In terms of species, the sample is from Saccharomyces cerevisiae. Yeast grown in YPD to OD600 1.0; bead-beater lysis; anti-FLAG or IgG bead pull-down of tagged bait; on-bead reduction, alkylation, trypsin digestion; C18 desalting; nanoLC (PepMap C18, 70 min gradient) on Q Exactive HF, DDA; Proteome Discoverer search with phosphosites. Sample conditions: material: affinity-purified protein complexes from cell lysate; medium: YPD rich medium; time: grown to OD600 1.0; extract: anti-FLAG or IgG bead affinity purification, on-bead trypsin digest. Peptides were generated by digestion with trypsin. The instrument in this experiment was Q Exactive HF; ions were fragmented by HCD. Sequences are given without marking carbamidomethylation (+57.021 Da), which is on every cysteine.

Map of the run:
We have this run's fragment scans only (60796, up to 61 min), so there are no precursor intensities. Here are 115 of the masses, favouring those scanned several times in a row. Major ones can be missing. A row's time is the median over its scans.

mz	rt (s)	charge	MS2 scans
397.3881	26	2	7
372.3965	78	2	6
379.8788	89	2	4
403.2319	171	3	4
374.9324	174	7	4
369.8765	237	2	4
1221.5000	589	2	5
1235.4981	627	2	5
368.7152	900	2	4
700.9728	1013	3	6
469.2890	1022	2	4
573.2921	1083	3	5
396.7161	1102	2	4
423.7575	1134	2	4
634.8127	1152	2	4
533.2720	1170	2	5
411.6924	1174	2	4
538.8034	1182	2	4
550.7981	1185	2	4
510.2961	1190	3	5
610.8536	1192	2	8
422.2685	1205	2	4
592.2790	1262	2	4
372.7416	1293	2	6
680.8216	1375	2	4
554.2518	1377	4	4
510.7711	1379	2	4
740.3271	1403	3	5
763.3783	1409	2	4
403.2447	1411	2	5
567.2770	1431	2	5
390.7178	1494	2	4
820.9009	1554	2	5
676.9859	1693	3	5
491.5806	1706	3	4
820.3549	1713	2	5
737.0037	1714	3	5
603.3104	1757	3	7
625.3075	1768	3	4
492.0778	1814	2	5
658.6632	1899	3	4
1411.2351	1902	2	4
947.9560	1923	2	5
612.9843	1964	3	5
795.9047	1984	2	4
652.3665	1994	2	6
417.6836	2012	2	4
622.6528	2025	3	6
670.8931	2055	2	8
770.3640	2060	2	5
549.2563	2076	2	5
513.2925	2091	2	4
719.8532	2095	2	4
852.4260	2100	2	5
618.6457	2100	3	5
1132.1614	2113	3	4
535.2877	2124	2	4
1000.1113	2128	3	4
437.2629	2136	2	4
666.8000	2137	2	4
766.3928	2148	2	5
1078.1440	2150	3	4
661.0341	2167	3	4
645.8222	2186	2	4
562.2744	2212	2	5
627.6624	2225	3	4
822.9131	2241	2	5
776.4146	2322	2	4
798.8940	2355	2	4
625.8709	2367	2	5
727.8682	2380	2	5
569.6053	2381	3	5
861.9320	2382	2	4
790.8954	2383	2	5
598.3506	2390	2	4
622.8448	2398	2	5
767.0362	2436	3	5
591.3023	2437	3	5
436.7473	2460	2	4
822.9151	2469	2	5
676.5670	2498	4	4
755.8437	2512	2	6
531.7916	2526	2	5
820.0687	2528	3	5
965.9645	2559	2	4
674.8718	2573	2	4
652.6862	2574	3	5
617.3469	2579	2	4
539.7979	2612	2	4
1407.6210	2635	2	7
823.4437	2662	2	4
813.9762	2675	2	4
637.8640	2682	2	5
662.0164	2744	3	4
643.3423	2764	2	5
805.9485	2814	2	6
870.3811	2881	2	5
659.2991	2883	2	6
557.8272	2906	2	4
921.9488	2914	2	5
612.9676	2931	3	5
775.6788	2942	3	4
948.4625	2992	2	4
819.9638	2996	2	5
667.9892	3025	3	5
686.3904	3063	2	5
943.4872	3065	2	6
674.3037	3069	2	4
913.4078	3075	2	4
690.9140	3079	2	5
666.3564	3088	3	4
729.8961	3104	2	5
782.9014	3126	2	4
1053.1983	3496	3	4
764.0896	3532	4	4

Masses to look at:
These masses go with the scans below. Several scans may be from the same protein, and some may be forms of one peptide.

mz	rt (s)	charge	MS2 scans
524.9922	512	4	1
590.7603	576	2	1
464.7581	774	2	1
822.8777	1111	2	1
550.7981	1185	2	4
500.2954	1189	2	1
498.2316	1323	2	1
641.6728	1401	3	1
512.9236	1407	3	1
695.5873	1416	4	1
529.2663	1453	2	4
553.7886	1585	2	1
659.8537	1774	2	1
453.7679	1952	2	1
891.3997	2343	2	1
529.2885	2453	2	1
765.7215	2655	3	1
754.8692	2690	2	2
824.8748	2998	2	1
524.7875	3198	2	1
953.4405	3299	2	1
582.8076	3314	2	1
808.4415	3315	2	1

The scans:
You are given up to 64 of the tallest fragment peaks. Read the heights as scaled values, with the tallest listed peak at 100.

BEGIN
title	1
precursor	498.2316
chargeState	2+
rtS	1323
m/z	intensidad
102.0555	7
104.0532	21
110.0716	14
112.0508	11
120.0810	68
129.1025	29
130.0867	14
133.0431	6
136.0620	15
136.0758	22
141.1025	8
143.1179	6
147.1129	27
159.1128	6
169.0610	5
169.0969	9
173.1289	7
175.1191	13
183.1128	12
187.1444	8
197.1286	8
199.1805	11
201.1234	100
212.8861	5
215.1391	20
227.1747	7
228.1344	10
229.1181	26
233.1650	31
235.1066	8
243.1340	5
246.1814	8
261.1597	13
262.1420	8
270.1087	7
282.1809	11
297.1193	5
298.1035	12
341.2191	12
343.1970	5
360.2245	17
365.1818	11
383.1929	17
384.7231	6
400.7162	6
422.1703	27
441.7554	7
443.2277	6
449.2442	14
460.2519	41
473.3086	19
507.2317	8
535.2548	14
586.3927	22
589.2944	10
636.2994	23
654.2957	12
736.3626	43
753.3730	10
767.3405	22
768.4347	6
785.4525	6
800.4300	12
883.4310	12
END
Possible sequences:
1. DLMTLCDK [very high, 99%]
Marked peaks:
- 201.1234: a(2)
- 129.1025: y(1)-H2O
- 422.1703: y(3)
- 147.1129: y(1)
- 229.1181: b(2)
- 636.2994: y(5)
- 767.3405: y(6)
- 104.0532: immonium M
- 130.0867: y(1)-NH3
- 535.2548: y(4)
- 262.1420: y(2)
- 133.0431: immonium C(cam)

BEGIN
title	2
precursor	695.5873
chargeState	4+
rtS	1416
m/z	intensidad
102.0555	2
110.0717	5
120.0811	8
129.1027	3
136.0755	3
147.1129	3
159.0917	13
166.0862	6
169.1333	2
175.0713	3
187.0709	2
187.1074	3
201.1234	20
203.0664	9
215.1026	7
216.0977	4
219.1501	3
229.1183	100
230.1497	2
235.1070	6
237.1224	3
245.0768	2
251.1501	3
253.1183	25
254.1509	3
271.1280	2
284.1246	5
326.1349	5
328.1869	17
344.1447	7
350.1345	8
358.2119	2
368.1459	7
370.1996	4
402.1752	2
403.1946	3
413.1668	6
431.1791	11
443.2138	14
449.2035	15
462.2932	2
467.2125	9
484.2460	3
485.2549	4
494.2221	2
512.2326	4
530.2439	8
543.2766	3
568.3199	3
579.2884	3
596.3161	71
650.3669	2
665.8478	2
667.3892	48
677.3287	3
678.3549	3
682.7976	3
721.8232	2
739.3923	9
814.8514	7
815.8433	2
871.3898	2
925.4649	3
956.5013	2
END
Possible sequences:
1. TYHSPRPGDDSTQEGILWPVHCVK [high, 90%]
Marked peaks:
- 596.3161: y(10)-NH3^2+
- 159.0917: immonium W
- 739.3923: y(6)
- 814.8514: b(15)^2+
- 110.0717: immonium H
- 370.1996: y(6)^2+
- 136.0755: immonium Y
- 129.1027: y(1)-H2O
- 237.1224: a(2)
- 543.2766: y(4)
- 147.1129: y(1)
- 925.4649: y(7)
- 494.2221: internal PVHC
- 402.1752: b(3)
- 102.0555: immonium E
- 871.3898: b(16)^2+
- 721.8232: b(13)^2+

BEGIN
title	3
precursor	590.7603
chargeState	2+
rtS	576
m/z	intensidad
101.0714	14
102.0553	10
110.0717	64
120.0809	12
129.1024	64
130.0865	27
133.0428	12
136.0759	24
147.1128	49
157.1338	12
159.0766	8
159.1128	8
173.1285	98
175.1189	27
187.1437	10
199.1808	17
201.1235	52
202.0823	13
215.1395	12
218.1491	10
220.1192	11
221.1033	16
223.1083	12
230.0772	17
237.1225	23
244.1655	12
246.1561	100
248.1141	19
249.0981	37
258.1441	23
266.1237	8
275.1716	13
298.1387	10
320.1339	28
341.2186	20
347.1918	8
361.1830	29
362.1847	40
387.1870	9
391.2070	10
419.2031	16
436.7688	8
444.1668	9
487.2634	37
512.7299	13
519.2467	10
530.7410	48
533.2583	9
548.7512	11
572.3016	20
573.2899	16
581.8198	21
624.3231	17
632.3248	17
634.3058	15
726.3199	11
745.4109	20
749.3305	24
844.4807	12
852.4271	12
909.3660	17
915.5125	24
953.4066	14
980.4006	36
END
Possible sequences:
1. SLACDTADEAK [very high, 99%]
Marked peaks:
- 173.1285: a(2)
- 129.1024: y(1)-H2O
- 201.1235: b(2)
- 147.1128: y(1)
- 980.4006: y(9)
- 130.0865: y(1)-NH3
- 749.3305: y(7)
- 909.3660: y(8)
- 634.3058: y(6)
- 244.1655: a(3)
- 133.0428: immonium C(cam)
- 218.1491: y(2)
- 102.0553: immonium E
- 533.2583: y(5)
- 347.1918: y(3)

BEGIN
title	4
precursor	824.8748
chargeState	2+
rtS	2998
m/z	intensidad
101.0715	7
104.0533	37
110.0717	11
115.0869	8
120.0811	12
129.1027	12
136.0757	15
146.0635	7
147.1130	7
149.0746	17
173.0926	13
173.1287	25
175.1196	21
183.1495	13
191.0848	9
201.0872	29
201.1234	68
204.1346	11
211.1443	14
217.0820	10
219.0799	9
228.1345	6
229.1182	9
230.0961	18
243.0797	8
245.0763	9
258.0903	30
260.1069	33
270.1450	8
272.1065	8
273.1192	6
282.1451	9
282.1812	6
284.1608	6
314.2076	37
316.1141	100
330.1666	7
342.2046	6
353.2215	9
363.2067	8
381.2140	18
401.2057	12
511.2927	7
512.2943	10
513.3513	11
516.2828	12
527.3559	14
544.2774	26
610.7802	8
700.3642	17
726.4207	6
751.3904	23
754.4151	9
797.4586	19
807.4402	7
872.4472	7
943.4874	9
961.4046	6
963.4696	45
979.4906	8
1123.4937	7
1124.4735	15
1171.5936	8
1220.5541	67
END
Possible sequences:
1. AEDIPCPDYWGGLR [very high, 99%]
Marked peaks:
- 316.1141: b(3)
- 1220.5541: y(10)
- 963.4696: y(8)
- 201.0872: b(2)
- 751.3904: y(6)
- 175.1196: y(1)
- 136.0757: immonium Y
- 173.0926: a(2)
- 610.7802: y(10)^2+
- 1123.4937: y(9)
- 228.1345: internal GGL

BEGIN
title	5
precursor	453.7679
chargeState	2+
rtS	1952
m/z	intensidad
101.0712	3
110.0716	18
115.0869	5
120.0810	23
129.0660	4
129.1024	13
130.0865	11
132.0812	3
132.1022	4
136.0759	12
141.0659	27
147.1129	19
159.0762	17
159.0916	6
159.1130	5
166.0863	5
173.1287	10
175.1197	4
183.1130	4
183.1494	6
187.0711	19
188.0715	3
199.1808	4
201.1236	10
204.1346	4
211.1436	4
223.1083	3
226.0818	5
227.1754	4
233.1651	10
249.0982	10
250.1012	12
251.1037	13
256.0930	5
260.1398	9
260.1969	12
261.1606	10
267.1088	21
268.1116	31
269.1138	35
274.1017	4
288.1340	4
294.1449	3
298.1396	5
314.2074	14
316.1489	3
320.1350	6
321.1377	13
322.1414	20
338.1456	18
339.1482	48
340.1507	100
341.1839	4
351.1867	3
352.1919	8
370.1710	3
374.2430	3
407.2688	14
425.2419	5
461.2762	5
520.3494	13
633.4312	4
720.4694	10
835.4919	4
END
Possible sequences:
1. ADSLIFIK [very high, 99%]
Marked peaks:
- 120.0810: immonium F
- 187.0711: b(2)
- 147.1129: y(1)
- 159.0762: a(2)
- 314.2074: internal SLI
- 407.2688: y(3)
- 520.3494: y(4)
- 129.1024: y(1)-H2O
- 260.1969: y(2)
- 130.0865: y(1)-NH3
- 720.4694: y(6)
- 461.2762: internal SLIF
- 298.1396: internal DSL-H2O
- 256.0930: b(3)-H2O
- 835.4919: y(7)
- 274.1017: b(3)
- 633.4312: y(5)
- 316.1489: internal DSL
- 374.2430: internal LIF

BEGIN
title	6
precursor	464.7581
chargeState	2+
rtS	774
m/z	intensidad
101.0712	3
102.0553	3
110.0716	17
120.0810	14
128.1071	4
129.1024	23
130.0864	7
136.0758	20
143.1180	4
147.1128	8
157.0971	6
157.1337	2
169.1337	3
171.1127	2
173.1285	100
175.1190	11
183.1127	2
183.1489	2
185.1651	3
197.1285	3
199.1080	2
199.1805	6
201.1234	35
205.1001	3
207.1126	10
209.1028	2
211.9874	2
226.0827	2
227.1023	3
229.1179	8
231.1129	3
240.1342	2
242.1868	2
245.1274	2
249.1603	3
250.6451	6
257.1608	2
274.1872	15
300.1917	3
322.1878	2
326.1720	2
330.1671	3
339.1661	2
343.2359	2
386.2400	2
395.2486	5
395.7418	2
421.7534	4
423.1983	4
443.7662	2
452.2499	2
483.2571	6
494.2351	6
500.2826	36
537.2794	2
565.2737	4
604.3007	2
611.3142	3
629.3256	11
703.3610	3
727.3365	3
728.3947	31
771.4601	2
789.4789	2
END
Possible sequences:
1. SIVEPEVR [very high, 98%]
Marked peaks:
- 173.1285: a(2)
- 500.2826: y(4)
- 201.1234: b(2)
- 728.3947: y(6)
- 274.1872: y(2)
- 175.1190: y(1)
- 629.3256: y(5)
- 229.1179: internal VE
- 250.6451: y(4)^2+
- 483.2571: y(4)-NH3
- 611.3142: y(5)-H2O
- 102.0553: immonium E
- 227.1023: internal EP
- 300.1917: b(3)
- 183.1127: b(2)-H2O
- 257.1608: y(2)-NH3
- 326.1720: internal VEP
- 199.1080: internal EP-CO

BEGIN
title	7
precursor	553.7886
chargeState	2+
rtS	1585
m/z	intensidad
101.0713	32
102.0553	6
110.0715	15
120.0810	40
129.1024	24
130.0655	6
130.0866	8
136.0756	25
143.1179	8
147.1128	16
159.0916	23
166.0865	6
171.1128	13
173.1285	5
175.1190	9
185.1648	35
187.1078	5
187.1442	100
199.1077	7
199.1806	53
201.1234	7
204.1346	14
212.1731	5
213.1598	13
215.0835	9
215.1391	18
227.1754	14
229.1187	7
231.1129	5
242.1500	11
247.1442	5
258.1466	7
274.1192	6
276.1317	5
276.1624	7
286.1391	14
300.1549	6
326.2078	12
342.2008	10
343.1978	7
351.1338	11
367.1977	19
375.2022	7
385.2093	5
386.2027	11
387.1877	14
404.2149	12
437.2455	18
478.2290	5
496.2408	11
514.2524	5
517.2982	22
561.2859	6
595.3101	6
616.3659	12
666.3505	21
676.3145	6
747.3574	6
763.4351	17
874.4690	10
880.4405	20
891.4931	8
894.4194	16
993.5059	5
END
Possible sequences:
1. IVFADADLDK [high, 95%]
Marked peaks:
- 120.0810: immonium F
- 185.1648: a(2)
- 129.1024: y(1)-H2O
- 147.1128: y(1)
- 894.4194: y(8)
- 213.1598: b(2)
- 130.0866: y(1)-NH3
- 747.3574: y(7)
- 561.2859: y(5)
- 676.3145: y(6)

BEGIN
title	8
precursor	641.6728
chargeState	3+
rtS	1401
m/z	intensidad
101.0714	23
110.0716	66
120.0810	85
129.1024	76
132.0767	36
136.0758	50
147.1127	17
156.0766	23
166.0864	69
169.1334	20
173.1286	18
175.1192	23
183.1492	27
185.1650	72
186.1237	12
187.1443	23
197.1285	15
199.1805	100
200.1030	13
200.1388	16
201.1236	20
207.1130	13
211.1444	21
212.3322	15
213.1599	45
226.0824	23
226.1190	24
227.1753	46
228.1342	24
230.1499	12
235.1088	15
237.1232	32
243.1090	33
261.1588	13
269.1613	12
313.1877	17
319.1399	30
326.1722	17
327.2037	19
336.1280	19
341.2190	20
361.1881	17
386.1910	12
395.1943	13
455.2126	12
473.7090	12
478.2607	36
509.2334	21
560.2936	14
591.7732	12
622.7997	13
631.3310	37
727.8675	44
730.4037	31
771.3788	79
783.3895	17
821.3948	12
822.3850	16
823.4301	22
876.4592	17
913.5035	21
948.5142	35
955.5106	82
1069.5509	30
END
Possible sequences:
1. LLNQPLDETKPGLGQHY [moderate, 75%]
Marked peaks:
- 199.1805: a(2)
- 771.3788: y(7)
- 110.0716: immonium H
- 136.0758: immonium Y
- 227.1753: b(2)
- 727.8675: y(13)^2+
- 319.1399: y(2)
- 228.1342: internal GLG
- 101.0714: immonium Q
- 341.2190: b(3)
- 327.2037: internal TKP
- 326.1722: internal PLD
- 783.3895: y(14)-NH3^2+
- 622.7997: y(11)^2+
- 386.1910: y(7)^2+
- 455.2126: internal PLDE

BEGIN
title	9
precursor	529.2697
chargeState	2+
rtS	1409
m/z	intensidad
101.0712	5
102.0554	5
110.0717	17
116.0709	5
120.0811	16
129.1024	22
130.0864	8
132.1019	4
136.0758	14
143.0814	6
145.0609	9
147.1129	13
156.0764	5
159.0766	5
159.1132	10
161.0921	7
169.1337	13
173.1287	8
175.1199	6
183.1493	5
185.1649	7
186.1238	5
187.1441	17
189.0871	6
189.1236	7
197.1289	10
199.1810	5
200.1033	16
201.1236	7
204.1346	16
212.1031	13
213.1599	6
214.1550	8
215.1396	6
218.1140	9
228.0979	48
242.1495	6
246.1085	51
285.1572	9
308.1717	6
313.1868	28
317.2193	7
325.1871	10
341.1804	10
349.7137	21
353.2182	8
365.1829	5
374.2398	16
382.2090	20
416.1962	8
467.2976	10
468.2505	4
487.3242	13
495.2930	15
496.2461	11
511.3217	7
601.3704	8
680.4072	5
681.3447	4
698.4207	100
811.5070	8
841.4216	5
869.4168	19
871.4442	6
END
Possible sequences:
1. STGLHPFEVA [low, 40%]
Marked peaks:
- 246.1085: b(3)
- 228.0979: b(3)-H2O
- 869.4168: b(8)
- 110.0717: immonium H
- 120.0811: immonium F
- 341.1804: b(4)-H2O
- 218.1140: a(3)
- 189.1236: y(2)
- 161.0921: a(2)
- 189.0871: b(2)
- 308.1717: internal GLH
- 841.4216: a(8)
- 102.0554: immonium E

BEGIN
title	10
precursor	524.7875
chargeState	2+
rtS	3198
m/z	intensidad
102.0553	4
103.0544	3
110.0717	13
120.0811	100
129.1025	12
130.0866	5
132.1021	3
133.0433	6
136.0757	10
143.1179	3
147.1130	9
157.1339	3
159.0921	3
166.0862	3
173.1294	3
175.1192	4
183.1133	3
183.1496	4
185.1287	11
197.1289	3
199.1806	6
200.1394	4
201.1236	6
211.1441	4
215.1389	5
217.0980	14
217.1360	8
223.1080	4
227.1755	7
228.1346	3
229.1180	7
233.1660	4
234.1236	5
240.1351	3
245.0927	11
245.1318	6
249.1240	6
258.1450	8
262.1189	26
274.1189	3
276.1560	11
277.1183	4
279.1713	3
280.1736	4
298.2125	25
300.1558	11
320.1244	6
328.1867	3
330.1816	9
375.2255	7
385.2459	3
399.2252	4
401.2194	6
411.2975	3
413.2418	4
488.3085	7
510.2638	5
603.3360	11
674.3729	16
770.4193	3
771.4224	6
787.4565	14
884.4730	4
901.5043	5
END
Possible sequences:
1. FNLADLVEK [very high, 99%]
Marked peaks:
- 120.0811: immonium F
- 262.1189: b(2)
- 674.3729: y(6)
- 787.4565: y(7)
- 129.1025: y(1)-H2O
- 185.1287: internal LA
- 603.3360: y(5)
- 300.1558: internal LAD
- 245.0927: b(2)-NH3
- 276.1560: y(2)
- 147.1130: y(1)
- 258.1450: y(2)-H2O
- 375.2255: y(3)
- 488.3085: y(4)
- 229.1180: internal DL
- 201.1236: internal DL-CO
- 901.5043: y(8)
- 234.1236: a(2)
- 130.0866: y(1)-NH3
- 399.2252: internal ADLV
- 884.4730: y(8)-NH3
- 200.1394: internal NL-CO
- 413.2418: internal LADL
- 102.0553: immonium E
- 157.1339: internal LA-CO
- 228.1346: internal NL
- 328.1867: internal DLV

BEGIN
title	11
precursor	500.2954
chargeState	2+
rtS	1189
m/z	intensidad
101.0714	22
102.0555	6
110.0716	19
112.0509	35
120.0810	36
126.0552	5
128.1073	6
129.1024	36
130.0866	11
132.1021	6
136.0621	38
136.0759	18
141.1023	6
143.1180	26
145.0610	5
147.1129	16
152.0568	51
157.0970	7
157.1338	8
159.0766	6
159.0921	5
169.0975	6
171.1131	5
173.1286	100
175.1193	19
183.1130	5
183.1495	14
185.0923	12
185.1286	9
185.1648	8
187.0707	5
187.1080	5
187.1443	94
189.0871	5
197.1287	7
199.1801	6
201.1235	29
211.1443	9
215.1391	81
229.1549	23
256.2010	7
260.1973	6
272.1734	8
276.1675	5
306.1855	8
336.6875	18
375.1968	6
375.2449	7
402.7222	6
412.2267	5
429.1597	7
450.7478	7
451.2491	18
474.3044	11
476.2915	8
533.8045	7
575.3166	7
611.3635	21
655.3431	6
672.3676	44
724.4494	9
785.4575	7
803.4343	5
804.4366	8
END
Possible sequences:
1. TLIPSLNNK [high, 95%]
Marked peaks:
- 187.1443: a(2)
- 215.1391: b(2)
- 672.3676: y(6)
- 129.1024: y(1)-H2O
- 336.6875: y(6)^2+
- 147.1129: y(1)
- 130.0866: y(1)-NH3
- 197.1287: b(2)-H2O
- 575.3166: y(5)
- 785.4575: y(7)
- 655.3431: y(6)-NH3
- 375.1968: y(3)

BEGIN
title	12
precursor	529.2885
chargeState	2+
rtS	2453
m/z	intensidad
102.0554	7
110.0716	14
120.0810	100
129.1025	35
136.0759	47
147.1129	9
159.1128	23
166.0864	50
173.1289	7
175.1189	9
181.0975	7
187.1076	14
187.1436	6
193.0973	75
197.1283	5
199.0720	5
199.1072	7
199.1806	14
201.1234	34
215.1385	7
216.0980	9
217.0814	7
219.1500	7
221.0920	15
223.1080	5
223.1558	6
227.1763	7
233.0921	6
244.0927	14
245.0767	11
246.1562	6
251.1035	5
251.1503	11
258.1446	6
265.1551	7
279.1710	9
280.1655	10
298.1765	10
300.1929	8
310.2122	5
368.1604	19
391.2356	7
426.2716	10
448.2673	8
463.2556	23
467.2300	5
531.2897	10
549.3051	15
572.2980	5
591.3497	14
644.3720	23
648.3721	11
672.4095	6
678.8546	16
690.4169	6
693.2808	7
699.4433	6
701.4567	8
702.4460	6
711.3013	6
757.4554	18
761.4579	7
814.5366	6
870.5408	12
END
Possible sequences:
1. GYFVKPTVF [very high, 99%]
Marked peaks:
- 120.0810: immonium F
- 193.0973: a(2)
- 166.0864: y(1)
- 136.0759: immonium Y
- 201.1234: internal TV
- 463.2556: y(4)
- 368.1604: b(3)
- 221.0920: b(2)
- 591.3497: y(5)
- 298.1765: internal PTV
- 426.2716: internal VKPT
- 280.1655: internal PTV-H2O
- 173.1289: internal TV-CO
- 181.0975: internal PT-H2O
- 199.1072: internal PT
- 265.1551: y(2)
- 672.4095: y(6)-H2O
- 690.4169: y(6)
- 467.2300: b(4)

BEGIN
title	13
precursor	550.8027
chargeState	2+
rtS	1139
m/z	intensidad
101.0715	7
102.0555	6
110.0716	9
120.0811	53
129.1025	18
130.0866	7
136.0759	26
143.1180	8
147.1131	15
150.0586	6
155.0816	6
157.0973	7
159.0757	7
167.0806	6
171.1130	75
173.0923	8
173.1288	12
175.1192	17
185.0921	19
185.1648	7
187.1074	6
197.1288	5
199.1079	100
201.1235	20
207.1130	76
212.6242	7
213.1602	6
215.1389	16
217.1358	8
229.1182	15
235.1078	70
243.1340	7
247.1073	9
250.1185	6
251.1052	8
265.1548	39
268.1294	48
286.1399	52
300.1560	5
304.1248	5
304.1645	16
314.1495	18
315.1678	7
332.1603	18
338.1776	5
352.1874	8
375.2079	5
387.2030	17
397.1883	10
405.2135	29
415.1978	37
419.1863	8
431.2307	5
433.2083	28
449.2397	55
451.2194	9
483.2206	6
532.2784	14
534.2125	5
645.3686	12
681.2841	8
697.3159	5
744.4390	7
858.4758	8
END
Possible sequences:
1. LEGGIVIEDR [moderate, 65%]
Marked peaks:
- 175.1192: y(1)
- 215.1389: a(2)
- 532.2784: y(4)
- 419.1863: y(3)
- 858.4758: y(8)
- 243.1340: b(2)
- 744.4390: y(6)
- 102.0555: immonium E
- 300.1560: b(3)

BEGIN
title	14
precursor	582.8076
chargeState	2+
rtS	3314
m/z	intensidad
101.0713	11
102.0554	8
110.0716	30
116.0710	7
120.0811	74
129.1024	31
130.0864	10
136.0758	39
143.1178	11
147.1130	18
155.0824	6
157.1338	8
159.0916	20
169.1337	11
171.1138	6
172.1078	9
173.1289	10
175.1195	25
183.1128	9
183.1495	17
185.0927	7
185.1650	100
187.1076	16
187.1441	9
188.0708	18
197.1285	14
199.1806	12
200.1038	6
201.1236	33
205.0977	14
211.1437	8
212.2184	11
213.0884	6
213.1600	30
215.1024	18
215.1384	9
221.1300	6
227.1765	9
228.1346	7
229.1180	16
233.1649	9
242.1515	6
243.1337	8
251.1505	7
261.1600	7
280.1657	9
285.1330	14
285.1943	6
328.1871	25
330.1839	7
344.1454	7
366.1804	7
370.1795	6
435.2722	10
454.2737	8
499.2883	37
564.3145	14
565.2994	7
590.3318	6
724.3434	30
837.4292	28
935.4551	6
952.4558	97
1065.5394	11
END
Possible sequences:
1. VIDLCEFIR [very high, 99%]
Marked peaks:
- 185.1650: a(2)
- 952.4558: y(7)
- 120.0811: immonium F
- 201.1236: internal ID-CO
- 213.1600: b(2)
- 724.3434: y(5)
- 837.4292: y(6)
- 328.1871: b(3)
- 175.1195: y(1)
- 229.1180: internal ID
- 564.3145: y(4)
- 1065.5394: y(8)
- 435.2722: y(3)
- 233.1649: internal FI-CO
- 102.0554: immonium E
- 261.1600: internal FI

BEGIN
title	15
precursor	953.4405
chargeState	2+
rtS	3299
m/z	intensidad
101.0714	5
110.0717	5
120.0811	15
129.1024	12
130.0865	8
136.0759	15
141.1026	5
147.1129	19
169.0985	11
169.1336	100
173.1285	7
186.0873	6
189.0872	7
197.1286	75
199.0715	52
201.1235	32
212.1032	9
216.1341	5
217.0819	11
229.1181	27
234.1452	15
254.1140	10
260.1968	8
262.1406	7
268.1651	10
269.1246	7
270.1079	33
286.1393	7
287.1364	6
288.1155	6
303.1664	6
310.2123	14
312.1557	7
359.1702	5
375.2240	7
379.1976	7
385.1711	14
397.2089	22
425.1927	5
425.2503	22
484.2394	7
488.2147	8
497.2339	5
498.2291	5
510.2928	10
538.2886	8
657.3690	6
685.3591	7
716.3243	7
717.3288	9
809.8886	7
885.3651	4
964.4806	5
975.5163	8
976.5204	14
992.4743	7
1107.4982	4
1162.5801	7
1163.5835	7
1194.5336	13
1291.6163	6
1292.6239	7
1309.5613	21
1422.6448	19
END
Possible sequences:
1. DTAPVLDSDGS[Formyl]YFIYSK [moderate, 75%]
2. DTAPVLDS[Formyl]DGSYFIYSK [very low, 5%]
Marked peaks (best match):
- 199.0715: b(2)-H2O
- 270.1079: b(3)-H2O
- 397.2089: y(3)
- 1309.5613: y(11)
- 1422.6448: y(12)
- 147.1129: y(1)
- 136.0759: immonium Y
- 120.0811: immonium F
- 234.1452: y(2)
- 310.2123: internal PVL
- 385.1711: b(4)
- 1194.5336: y(10)
- 129.1024: y(1)-H2O
- 217.0819: b(2)
- 268.1651: internal APV
- 510.2928: y(4)
- 130.0865: y(1)-NH3
- 484.2394: b(5)
- 809.8886: y(14)^2+
- 379.1976: y(3)-H2O
- 189.0872: a(2)
- 992.4743: y(8)
- 216.1341: y(2)-H2O
- 1107.4982: y(9)

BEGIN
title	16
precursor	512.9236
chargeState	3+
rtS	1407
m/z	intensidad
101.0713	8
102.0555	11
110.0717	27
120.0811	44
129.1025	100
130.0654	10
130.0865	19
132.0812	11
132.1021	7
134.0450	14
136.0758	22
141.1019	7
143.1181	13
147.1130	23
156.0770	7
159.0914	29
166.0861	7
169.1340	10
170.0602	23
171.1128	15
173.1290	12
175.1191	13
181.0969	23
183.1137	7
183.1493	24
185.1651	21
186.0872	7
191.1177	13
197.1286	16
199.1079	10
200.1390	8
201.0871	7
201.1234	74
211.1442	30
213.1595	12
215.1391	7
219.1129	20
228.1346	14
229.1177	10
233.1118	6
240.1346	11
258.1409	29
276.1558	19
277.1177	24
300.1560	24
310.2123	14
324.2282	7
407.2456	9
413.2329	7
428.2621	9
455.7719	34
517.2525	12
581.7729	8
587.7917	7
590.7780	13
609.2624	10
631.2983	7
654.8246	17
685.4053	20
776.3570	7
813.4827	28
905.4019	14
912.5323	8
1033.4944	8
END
Possible sequences:
1. DLKEEIDRFDEK [high, 90%]
Marked peaks:
- 129.1025: y(1)-H2O
- 201.1234: a(2)
- 120.0811: immonium F
- 147.1130: y(1)
- 130.0865: y(1)-NH3
- 276.1558: y(2)
- 654.8246: y(10)^2+
- 590.7780: y(9)^2+
- 517.2525: y(8)-H2O^2+
- 102.0555: immonium E
- 229.1177: b(2)
- 1033.4944: y(8)-H2O
- 581.7729: y(9)-H2O^2+

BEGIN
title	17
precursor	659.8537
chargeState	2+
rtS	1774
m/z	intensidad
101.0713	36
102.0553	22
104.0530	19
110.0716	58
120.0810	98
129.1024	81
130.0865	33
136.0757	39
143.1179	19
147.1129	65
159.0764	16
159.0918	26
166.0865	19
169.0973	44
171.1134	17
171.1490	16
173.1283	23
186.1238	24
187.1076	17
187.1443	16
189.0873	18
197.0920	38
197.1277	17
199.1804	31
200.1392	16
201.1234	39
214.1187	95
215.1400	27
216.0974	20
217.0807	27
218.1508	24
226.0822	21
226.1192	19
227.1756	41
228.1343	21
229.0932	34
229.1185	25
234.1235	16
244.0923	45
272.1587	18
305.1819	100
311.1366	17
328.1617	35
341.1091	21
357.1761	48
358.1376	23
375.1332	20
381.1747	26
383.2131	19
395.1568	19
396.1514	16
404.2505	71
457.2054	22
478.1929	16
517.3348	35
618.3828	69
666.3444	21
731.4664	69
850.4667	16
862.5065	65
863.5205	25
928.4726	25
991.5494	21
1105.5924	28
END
Possible sequences:
1. VNNEMLTIVSAK [very high, 99%]
Marked peaks:
- 305.1819: y(3)
- 214.1187: b(2)
- 129.1024: y(1)-H2O
- 404.2505: y(4)
- 618.3828: y(6)
- 731.4664: y(7)
- 147.1129: y(1)
- 862.5065: y(8)
- 244.0923: internal NE
- 169.0973: internal VS-H2O
- 201.1234: y(2)-NH3
- 197.0920: b(2)-NH3
- 517.3348: y(5)
- 328.1617: b(3)
- 229.0932: internal NN
- 130.0865: y(1)-NH3
- 1105.5924: y(10)
- 215.1400: internal LT
- 218.1508: y(2)
- 186.1238: a(2)
- 358.1376: internal NNE
- 457.2054: b(4)
- 102.0553: immonium E
- 991.5494: y(9)
- 226.0822: internal NE-H2O
- 216.0974: internal NE-CO
- 375.1332: internal NEM
- 104.0530: immonium M
- 187.1076: internal VS
- 197.1277: internal LT-H2O
- 311.1366: b(3)-NH3
- 159.0764: internal SA
- 200.1392: y(2)-H2O
- 187.1443: internal LT-CO

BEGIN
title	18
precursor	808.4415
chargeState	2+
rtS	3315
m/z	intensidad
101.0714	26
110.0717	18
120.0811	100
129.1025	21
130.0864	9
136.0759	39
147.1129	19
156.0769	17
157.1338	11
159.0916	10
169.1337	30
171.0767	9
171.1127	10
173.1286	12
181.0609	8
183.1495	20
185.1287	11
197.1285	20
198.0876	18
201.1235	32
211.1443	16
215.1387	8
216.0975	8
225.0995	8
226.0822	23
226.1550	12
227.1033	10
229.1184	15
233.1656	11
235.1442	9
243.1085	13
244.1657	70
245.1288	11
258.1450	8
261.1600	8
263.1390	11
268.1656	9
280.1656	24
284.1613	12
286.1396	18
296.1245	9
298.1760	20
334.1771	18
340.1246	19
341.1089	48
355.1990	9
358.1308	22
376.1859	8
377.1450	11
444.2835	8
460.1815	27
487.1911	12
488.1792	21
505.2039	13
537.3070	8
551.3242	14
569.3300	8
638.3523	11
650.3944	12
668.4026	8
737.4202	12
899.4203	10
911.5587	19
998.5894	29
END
Possible sequences:
1. QNDFISPLGSLTVPK [very high, 99%]
Marked peaks:
- 120.0811: immonium F
- 244.1657: y(2)
- 341.1089: b(3)-NH3
- 201.1235: internal IS
- 169.1337: internal VP-CO
- 998.5894: y(10)
- 101.0714: a(1)
- 280.1656: internal ISP-H2O
- 226.0822: b(2)-NH3
- 129.1025: y(1)-H2O
- 488.1792: b(4)-NH3
- 183.1495: internal PL-CO
- 197.1285: internal VP
- 298.1760: internal ISP
- 911.5587: y(9)
- 147.1129: y(1)
- 340.1246: b(3)-H2O
- 211.1443: internal PL
- 243.1085: b(2)
- 505.2039: b(4)
- 487.1911: b(4)-H2O
- 173.1286: internal IS-CO
- 226.1550: y(2)-H2O
- 233.1656: internal FI-CO
- 377.1450: internal NDF
- 171.1127: internal LG
- 268.1656: internal PLG
- 355.1990: internal SPLG
- 130.0864: y(1)-NH3
- 225.0995: b(2)-H2O
- 376.1859: internal DFI
- 261.1600: internal FI
- 569.3300: internal PLGSLT
- 444.2835: y(4)
- 215.1387: internal LT
- 258.1450: internal LGS

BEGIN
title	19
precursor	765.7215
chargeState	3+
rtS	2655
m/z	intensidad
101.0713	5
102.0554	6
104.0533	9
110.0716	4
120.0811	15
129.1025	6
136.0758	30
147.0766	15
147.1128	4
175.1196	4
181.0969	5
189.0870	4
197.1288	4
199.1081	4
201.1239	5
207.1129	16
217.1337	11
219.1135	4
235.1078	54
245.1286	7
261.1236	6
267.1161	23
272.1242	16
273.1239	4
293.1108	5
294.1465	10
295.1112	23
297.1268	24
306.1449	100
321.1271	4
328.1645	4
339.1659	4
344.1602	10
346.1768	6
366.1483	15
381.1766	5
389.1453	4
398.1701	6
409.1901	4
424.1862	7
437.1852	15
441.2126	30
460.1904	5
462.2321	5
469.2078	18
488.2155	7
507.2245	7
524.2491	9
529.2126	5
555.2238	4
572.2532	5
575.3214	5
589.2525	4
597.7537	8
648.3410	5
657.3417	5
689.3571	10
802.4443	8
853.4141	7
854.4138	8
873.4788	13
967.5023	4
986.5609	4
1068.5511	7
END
Possible sequences:
1. QINHQGEEEELIALNLSEAR at M+2 [high, 90%]
Marked peaks:
- 873.4788: y(8)
- 689.3571: y(6)
- 597.7537: b(10)^2+
- 802.4443: y(7)
- 102.0554: immonium E
- 575.3214: y(5)
- 101.0713: a(1)
- 462.2321: y(4)
- 986.5609: y(9)
- 339.1659: b(3)-NH3
- 110.0716: immonium H
- 175.1196: y(1)

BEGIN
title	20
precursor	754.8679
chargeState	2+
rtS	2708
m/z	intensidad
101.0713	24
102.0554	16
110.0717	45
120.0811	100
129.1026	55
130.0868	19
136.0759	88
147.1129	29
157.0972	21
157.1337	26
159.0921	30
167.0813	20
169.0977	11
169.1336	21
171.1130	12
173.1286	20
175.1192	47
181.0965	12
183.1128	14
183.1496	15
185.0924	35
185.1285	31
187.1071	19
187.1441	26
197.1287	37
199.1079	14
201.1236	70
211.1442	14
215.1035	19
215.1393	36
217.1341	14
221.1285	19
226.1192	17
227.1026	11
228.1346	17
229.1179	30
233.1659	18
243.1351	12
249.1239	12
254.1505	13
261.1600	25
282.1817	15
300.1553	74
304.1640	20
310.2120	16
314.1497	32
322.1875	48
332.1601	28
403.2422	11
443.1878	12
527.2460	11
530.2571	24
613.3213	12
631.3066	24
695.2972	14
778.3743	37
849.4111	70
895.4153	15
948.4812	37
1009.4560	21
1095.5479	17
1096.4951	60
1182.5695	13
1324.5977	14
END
Possible sequences:
1. IADISNSLEEDFR [very high, 99%]
Marked peaks:
- 120.0811: immonium F
- 300.1553: b(3)
- 1096.4951: y(9)
- 322.1875: y(2)
- 175.1192: y(1)
- 185.1285: b(2)
- 157.1337: a(2)
- 1009.4560: y(8)
- 102.0554: immonium E
- 895.4153: y(7)
- 695.2972: y(5)
- 1324.5977: y(11)

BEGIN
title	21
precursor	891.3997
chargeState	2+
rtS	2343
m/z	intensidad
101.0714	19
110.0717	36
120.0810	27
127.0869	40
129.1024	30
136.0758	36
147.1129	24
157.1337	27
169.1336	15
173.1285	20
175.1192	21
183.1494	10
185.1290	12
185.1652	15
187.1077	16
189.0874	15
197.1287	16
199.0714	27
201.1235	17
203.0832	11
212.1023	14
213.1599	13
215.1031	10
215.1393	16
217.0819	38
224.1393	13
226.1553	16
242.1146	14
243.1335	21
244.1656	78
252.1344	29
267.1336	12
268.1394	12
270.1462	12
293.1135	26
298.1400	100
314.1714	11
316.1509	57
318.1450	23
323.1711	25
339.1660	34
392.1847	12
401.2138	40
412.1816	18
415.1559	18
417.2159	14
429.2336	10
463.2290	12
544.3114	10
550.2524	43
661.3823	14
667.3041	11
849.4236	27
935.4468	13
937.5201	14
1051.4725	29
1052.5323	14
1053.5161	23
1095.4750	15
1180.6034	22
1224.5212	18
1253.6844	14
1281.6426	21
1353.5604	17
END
Possible sequences:
1. DTVIEECFDESNVPK [very high, 99%]
Marked peaks:
- 298.1400: b(3)-H2O
- 244.1656: y(2)
- 316.1509: b(3)
- 217.0819: b(2)
- 129.1024: y(1)-H2O
- 199.0714: b(2)-H2O
- 120.0810: immonium F
- 147.1129: y(1)
- 1224.5212: y(10)
- 1353.5604: y(11)
- 226.1553: y(2)-H2O
- 189.0874: a(2)
- 1095.4750: y(9)
- 935.4468: y(8)
- 429.2336: b(4)
- 544.3114: y(5)

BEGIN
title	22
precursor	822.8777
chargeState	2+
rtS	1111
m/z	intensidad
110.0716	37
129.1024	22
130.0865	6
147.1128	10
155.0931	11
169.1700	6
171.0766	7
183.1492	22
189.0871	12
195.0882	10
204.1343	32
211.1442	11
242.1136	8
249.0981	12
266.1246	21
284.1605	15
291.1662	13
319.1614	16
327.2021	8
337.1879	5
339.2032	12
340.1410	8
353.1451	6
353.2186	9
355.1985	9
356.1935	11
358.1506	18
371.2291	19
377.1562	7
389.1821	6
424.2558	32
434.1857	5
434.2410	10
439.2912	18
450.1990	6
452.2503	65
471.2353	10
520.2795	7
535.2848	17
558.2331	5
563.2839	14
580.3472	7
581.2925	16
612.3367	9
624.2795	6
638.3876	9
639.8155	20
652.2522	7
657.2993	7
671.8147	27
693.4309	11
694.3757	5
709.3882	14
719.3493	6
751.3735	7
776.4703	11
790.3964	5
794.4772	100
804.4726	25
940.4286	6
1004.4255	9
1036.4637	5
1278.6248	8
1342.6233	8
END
Possible sequences:
1. HQETLAAIESMDN[Deamidated]GK [very high, 99%]
Marked peaks:
- 110.0716: immonium H
- 204.1343: y(2)
- 129.1024: y(1)-H2O
- 266.1246: b(2)
- 319.1614: y(3)
- 249.0981: b(2)-NH3
- 147.1128: y(1)
- 751.3735: b(7)
- 377.1562: b(3)-H2O
- 130.0865: y(1)-NH3
- 1036.4637: y(10)
- 434.1857: y(4)

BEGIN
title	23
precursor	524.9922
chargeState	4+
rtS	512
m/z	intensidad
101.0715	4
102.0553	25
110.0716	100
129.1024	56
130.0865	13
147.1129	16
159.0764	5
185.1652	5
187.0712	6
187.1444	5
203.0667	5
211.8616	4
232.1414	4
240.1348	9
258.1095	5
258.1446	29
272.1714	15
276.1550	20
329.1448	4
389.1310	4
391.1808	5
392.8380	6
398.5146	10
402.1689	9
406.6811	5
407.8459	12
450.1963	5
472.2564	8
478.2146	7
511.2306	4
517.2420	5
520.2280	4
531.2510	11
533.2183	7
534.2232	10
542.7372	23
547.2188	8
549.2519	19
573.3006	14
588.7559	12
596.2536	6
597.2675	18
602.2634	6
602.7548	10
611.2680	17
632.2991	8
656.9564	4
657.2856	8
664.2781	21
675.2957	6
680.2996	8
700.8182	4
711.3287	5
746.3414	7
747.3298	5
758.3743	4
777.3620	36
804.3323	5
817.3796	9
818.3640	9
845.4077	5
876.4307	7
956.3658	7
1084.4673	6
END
Possible sequences:
1. KSDTAGHDSANHVIDASDEK [very high, 99%]
Marked peaks:
- 110.0716: immonium H
- 129.1024: y(1)-H2O
- 777.3620: y(7)
- 258.1446: y(2)-H2O
- 102.0553: immonium E
- 542.7372: b(11)^2+
- 664.2781: y(6)
- 276.1550: y(2)
- 549.2519: y(5)
- 611.2680: b(12)^2+
- 147.1129: y(1)
- 130.0865: y(1)-NH3
- 407.8459: b(12)^3+
- 602.7548: b(12)-NH3^2+
- 534.2232: b(11)-NH3^2+
- 680.2996: b(7)-NH3
- 657.2856: y(19)^3+ M+1
- 876.4307: y(8)
- 478.2146: y(4)
- 187.0712: internal DA
- 1084.4673: b(11)
- 602.2634: b(12)-H2O^2+
- 203.0667: internal SD
- 159.0764: internal SA
- 406.6811: b(8)^2+
- 391.1808: y(3)
- 450.1963: b(9)^2+
- 656.9564: y(19)^3+
- 700.8182: y(13)^2+
- 389.1310: internal DASD

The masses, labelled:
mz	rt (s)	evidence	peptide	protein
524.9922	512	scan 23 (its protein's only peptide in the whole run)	KSDTAGHDSANHVIDASDEK	KEL1 (rests on one peptide)
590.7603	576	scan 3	SLACDTADEAK	RPB4
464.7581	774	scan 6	SIVEPEVR	ALD5
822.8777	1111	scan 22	HQETLAAIESMDN[Deamidated]GK	ALD5
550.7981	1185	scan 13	LEGGIVIEDR (uncertain)	FPR3, if the peptide is right
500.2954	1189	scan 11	TLIPSLNNK	RPB4
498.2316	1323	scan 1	DLMTLCDK	SDO1
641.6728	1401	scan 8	LLNQPLDETKPGLGQHY (uncertain)	BUD20, if the peptide is right
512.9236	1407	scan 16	DLKEEIDRFDEK	YRB30
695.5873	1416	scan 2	TYHSPRPGDDSTQEGILWPVHCVK	PNC1
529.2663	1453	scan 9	STGLHPFEVA (only a guess)	RPB4, if the peptide is right
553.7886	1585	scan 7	IVFADADLDK	ALD5
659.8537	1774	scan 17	VNNEMLTIVSAK	SDO1
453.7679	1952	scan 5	ADSLIFIK	KAP95
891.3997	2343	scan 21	DTVIEECFDESNVPK	RFA1
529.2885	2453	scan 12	GYFVKPTVF	ALD5
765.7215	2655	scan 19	QINHQGEEEELIALNLSEAR at M+2	RPB4
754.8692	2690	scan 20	IADISNSLEEDFR	KAP95
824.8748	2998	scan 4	AEDIPCPDYWGGLR	PDX3
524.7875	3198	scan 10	FNLADLVEK	ALD5
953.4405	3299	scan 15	DTAPVLDSDGS[Formyl]YFIYSK (uncertain)	-
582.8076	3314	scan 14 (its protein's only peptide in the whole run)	VIDLCEFIR	OCT1 (rests on one peptide)
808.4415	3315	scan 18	QNDFISPLGSLTVPK	PNC1

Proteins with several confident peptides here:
- Scans 1 and 17: 2 peptides of Ribosome maturation protein SDO1 (SDO1, Q07953). These scans cover residues 107-118 and 225-232 of its 250 residues.
- Scans 2 and 18: 2 peptides of Nicotinamidase (PNC1, P53184). These scans cover residues 10-24 and 74-97 of its 216 residues.
- Scans 3, 11 and 19: 3 peptides of DNA-directed RNA polymerase II subunit RPB4 (RPB4, P20433). These scans cover residues 37-56 and 182-201 of its 221 residues. Scan 9 may belong here too.
- Scans 5 and 20: 2 peptides of Importin subunit beta-1 (KAP95, Q06142). These scans cover residues 206-213 and 663-675 of its 861 residues.
- Scans 6, 7, 10, 12 and 22: 5 peptides of Aldehyde dehydrogenase 5, mitochondrial (ALD5, P40047). These scans cover residues 99-106, 111-134, 296-305 and 398-406 of its 520 residues.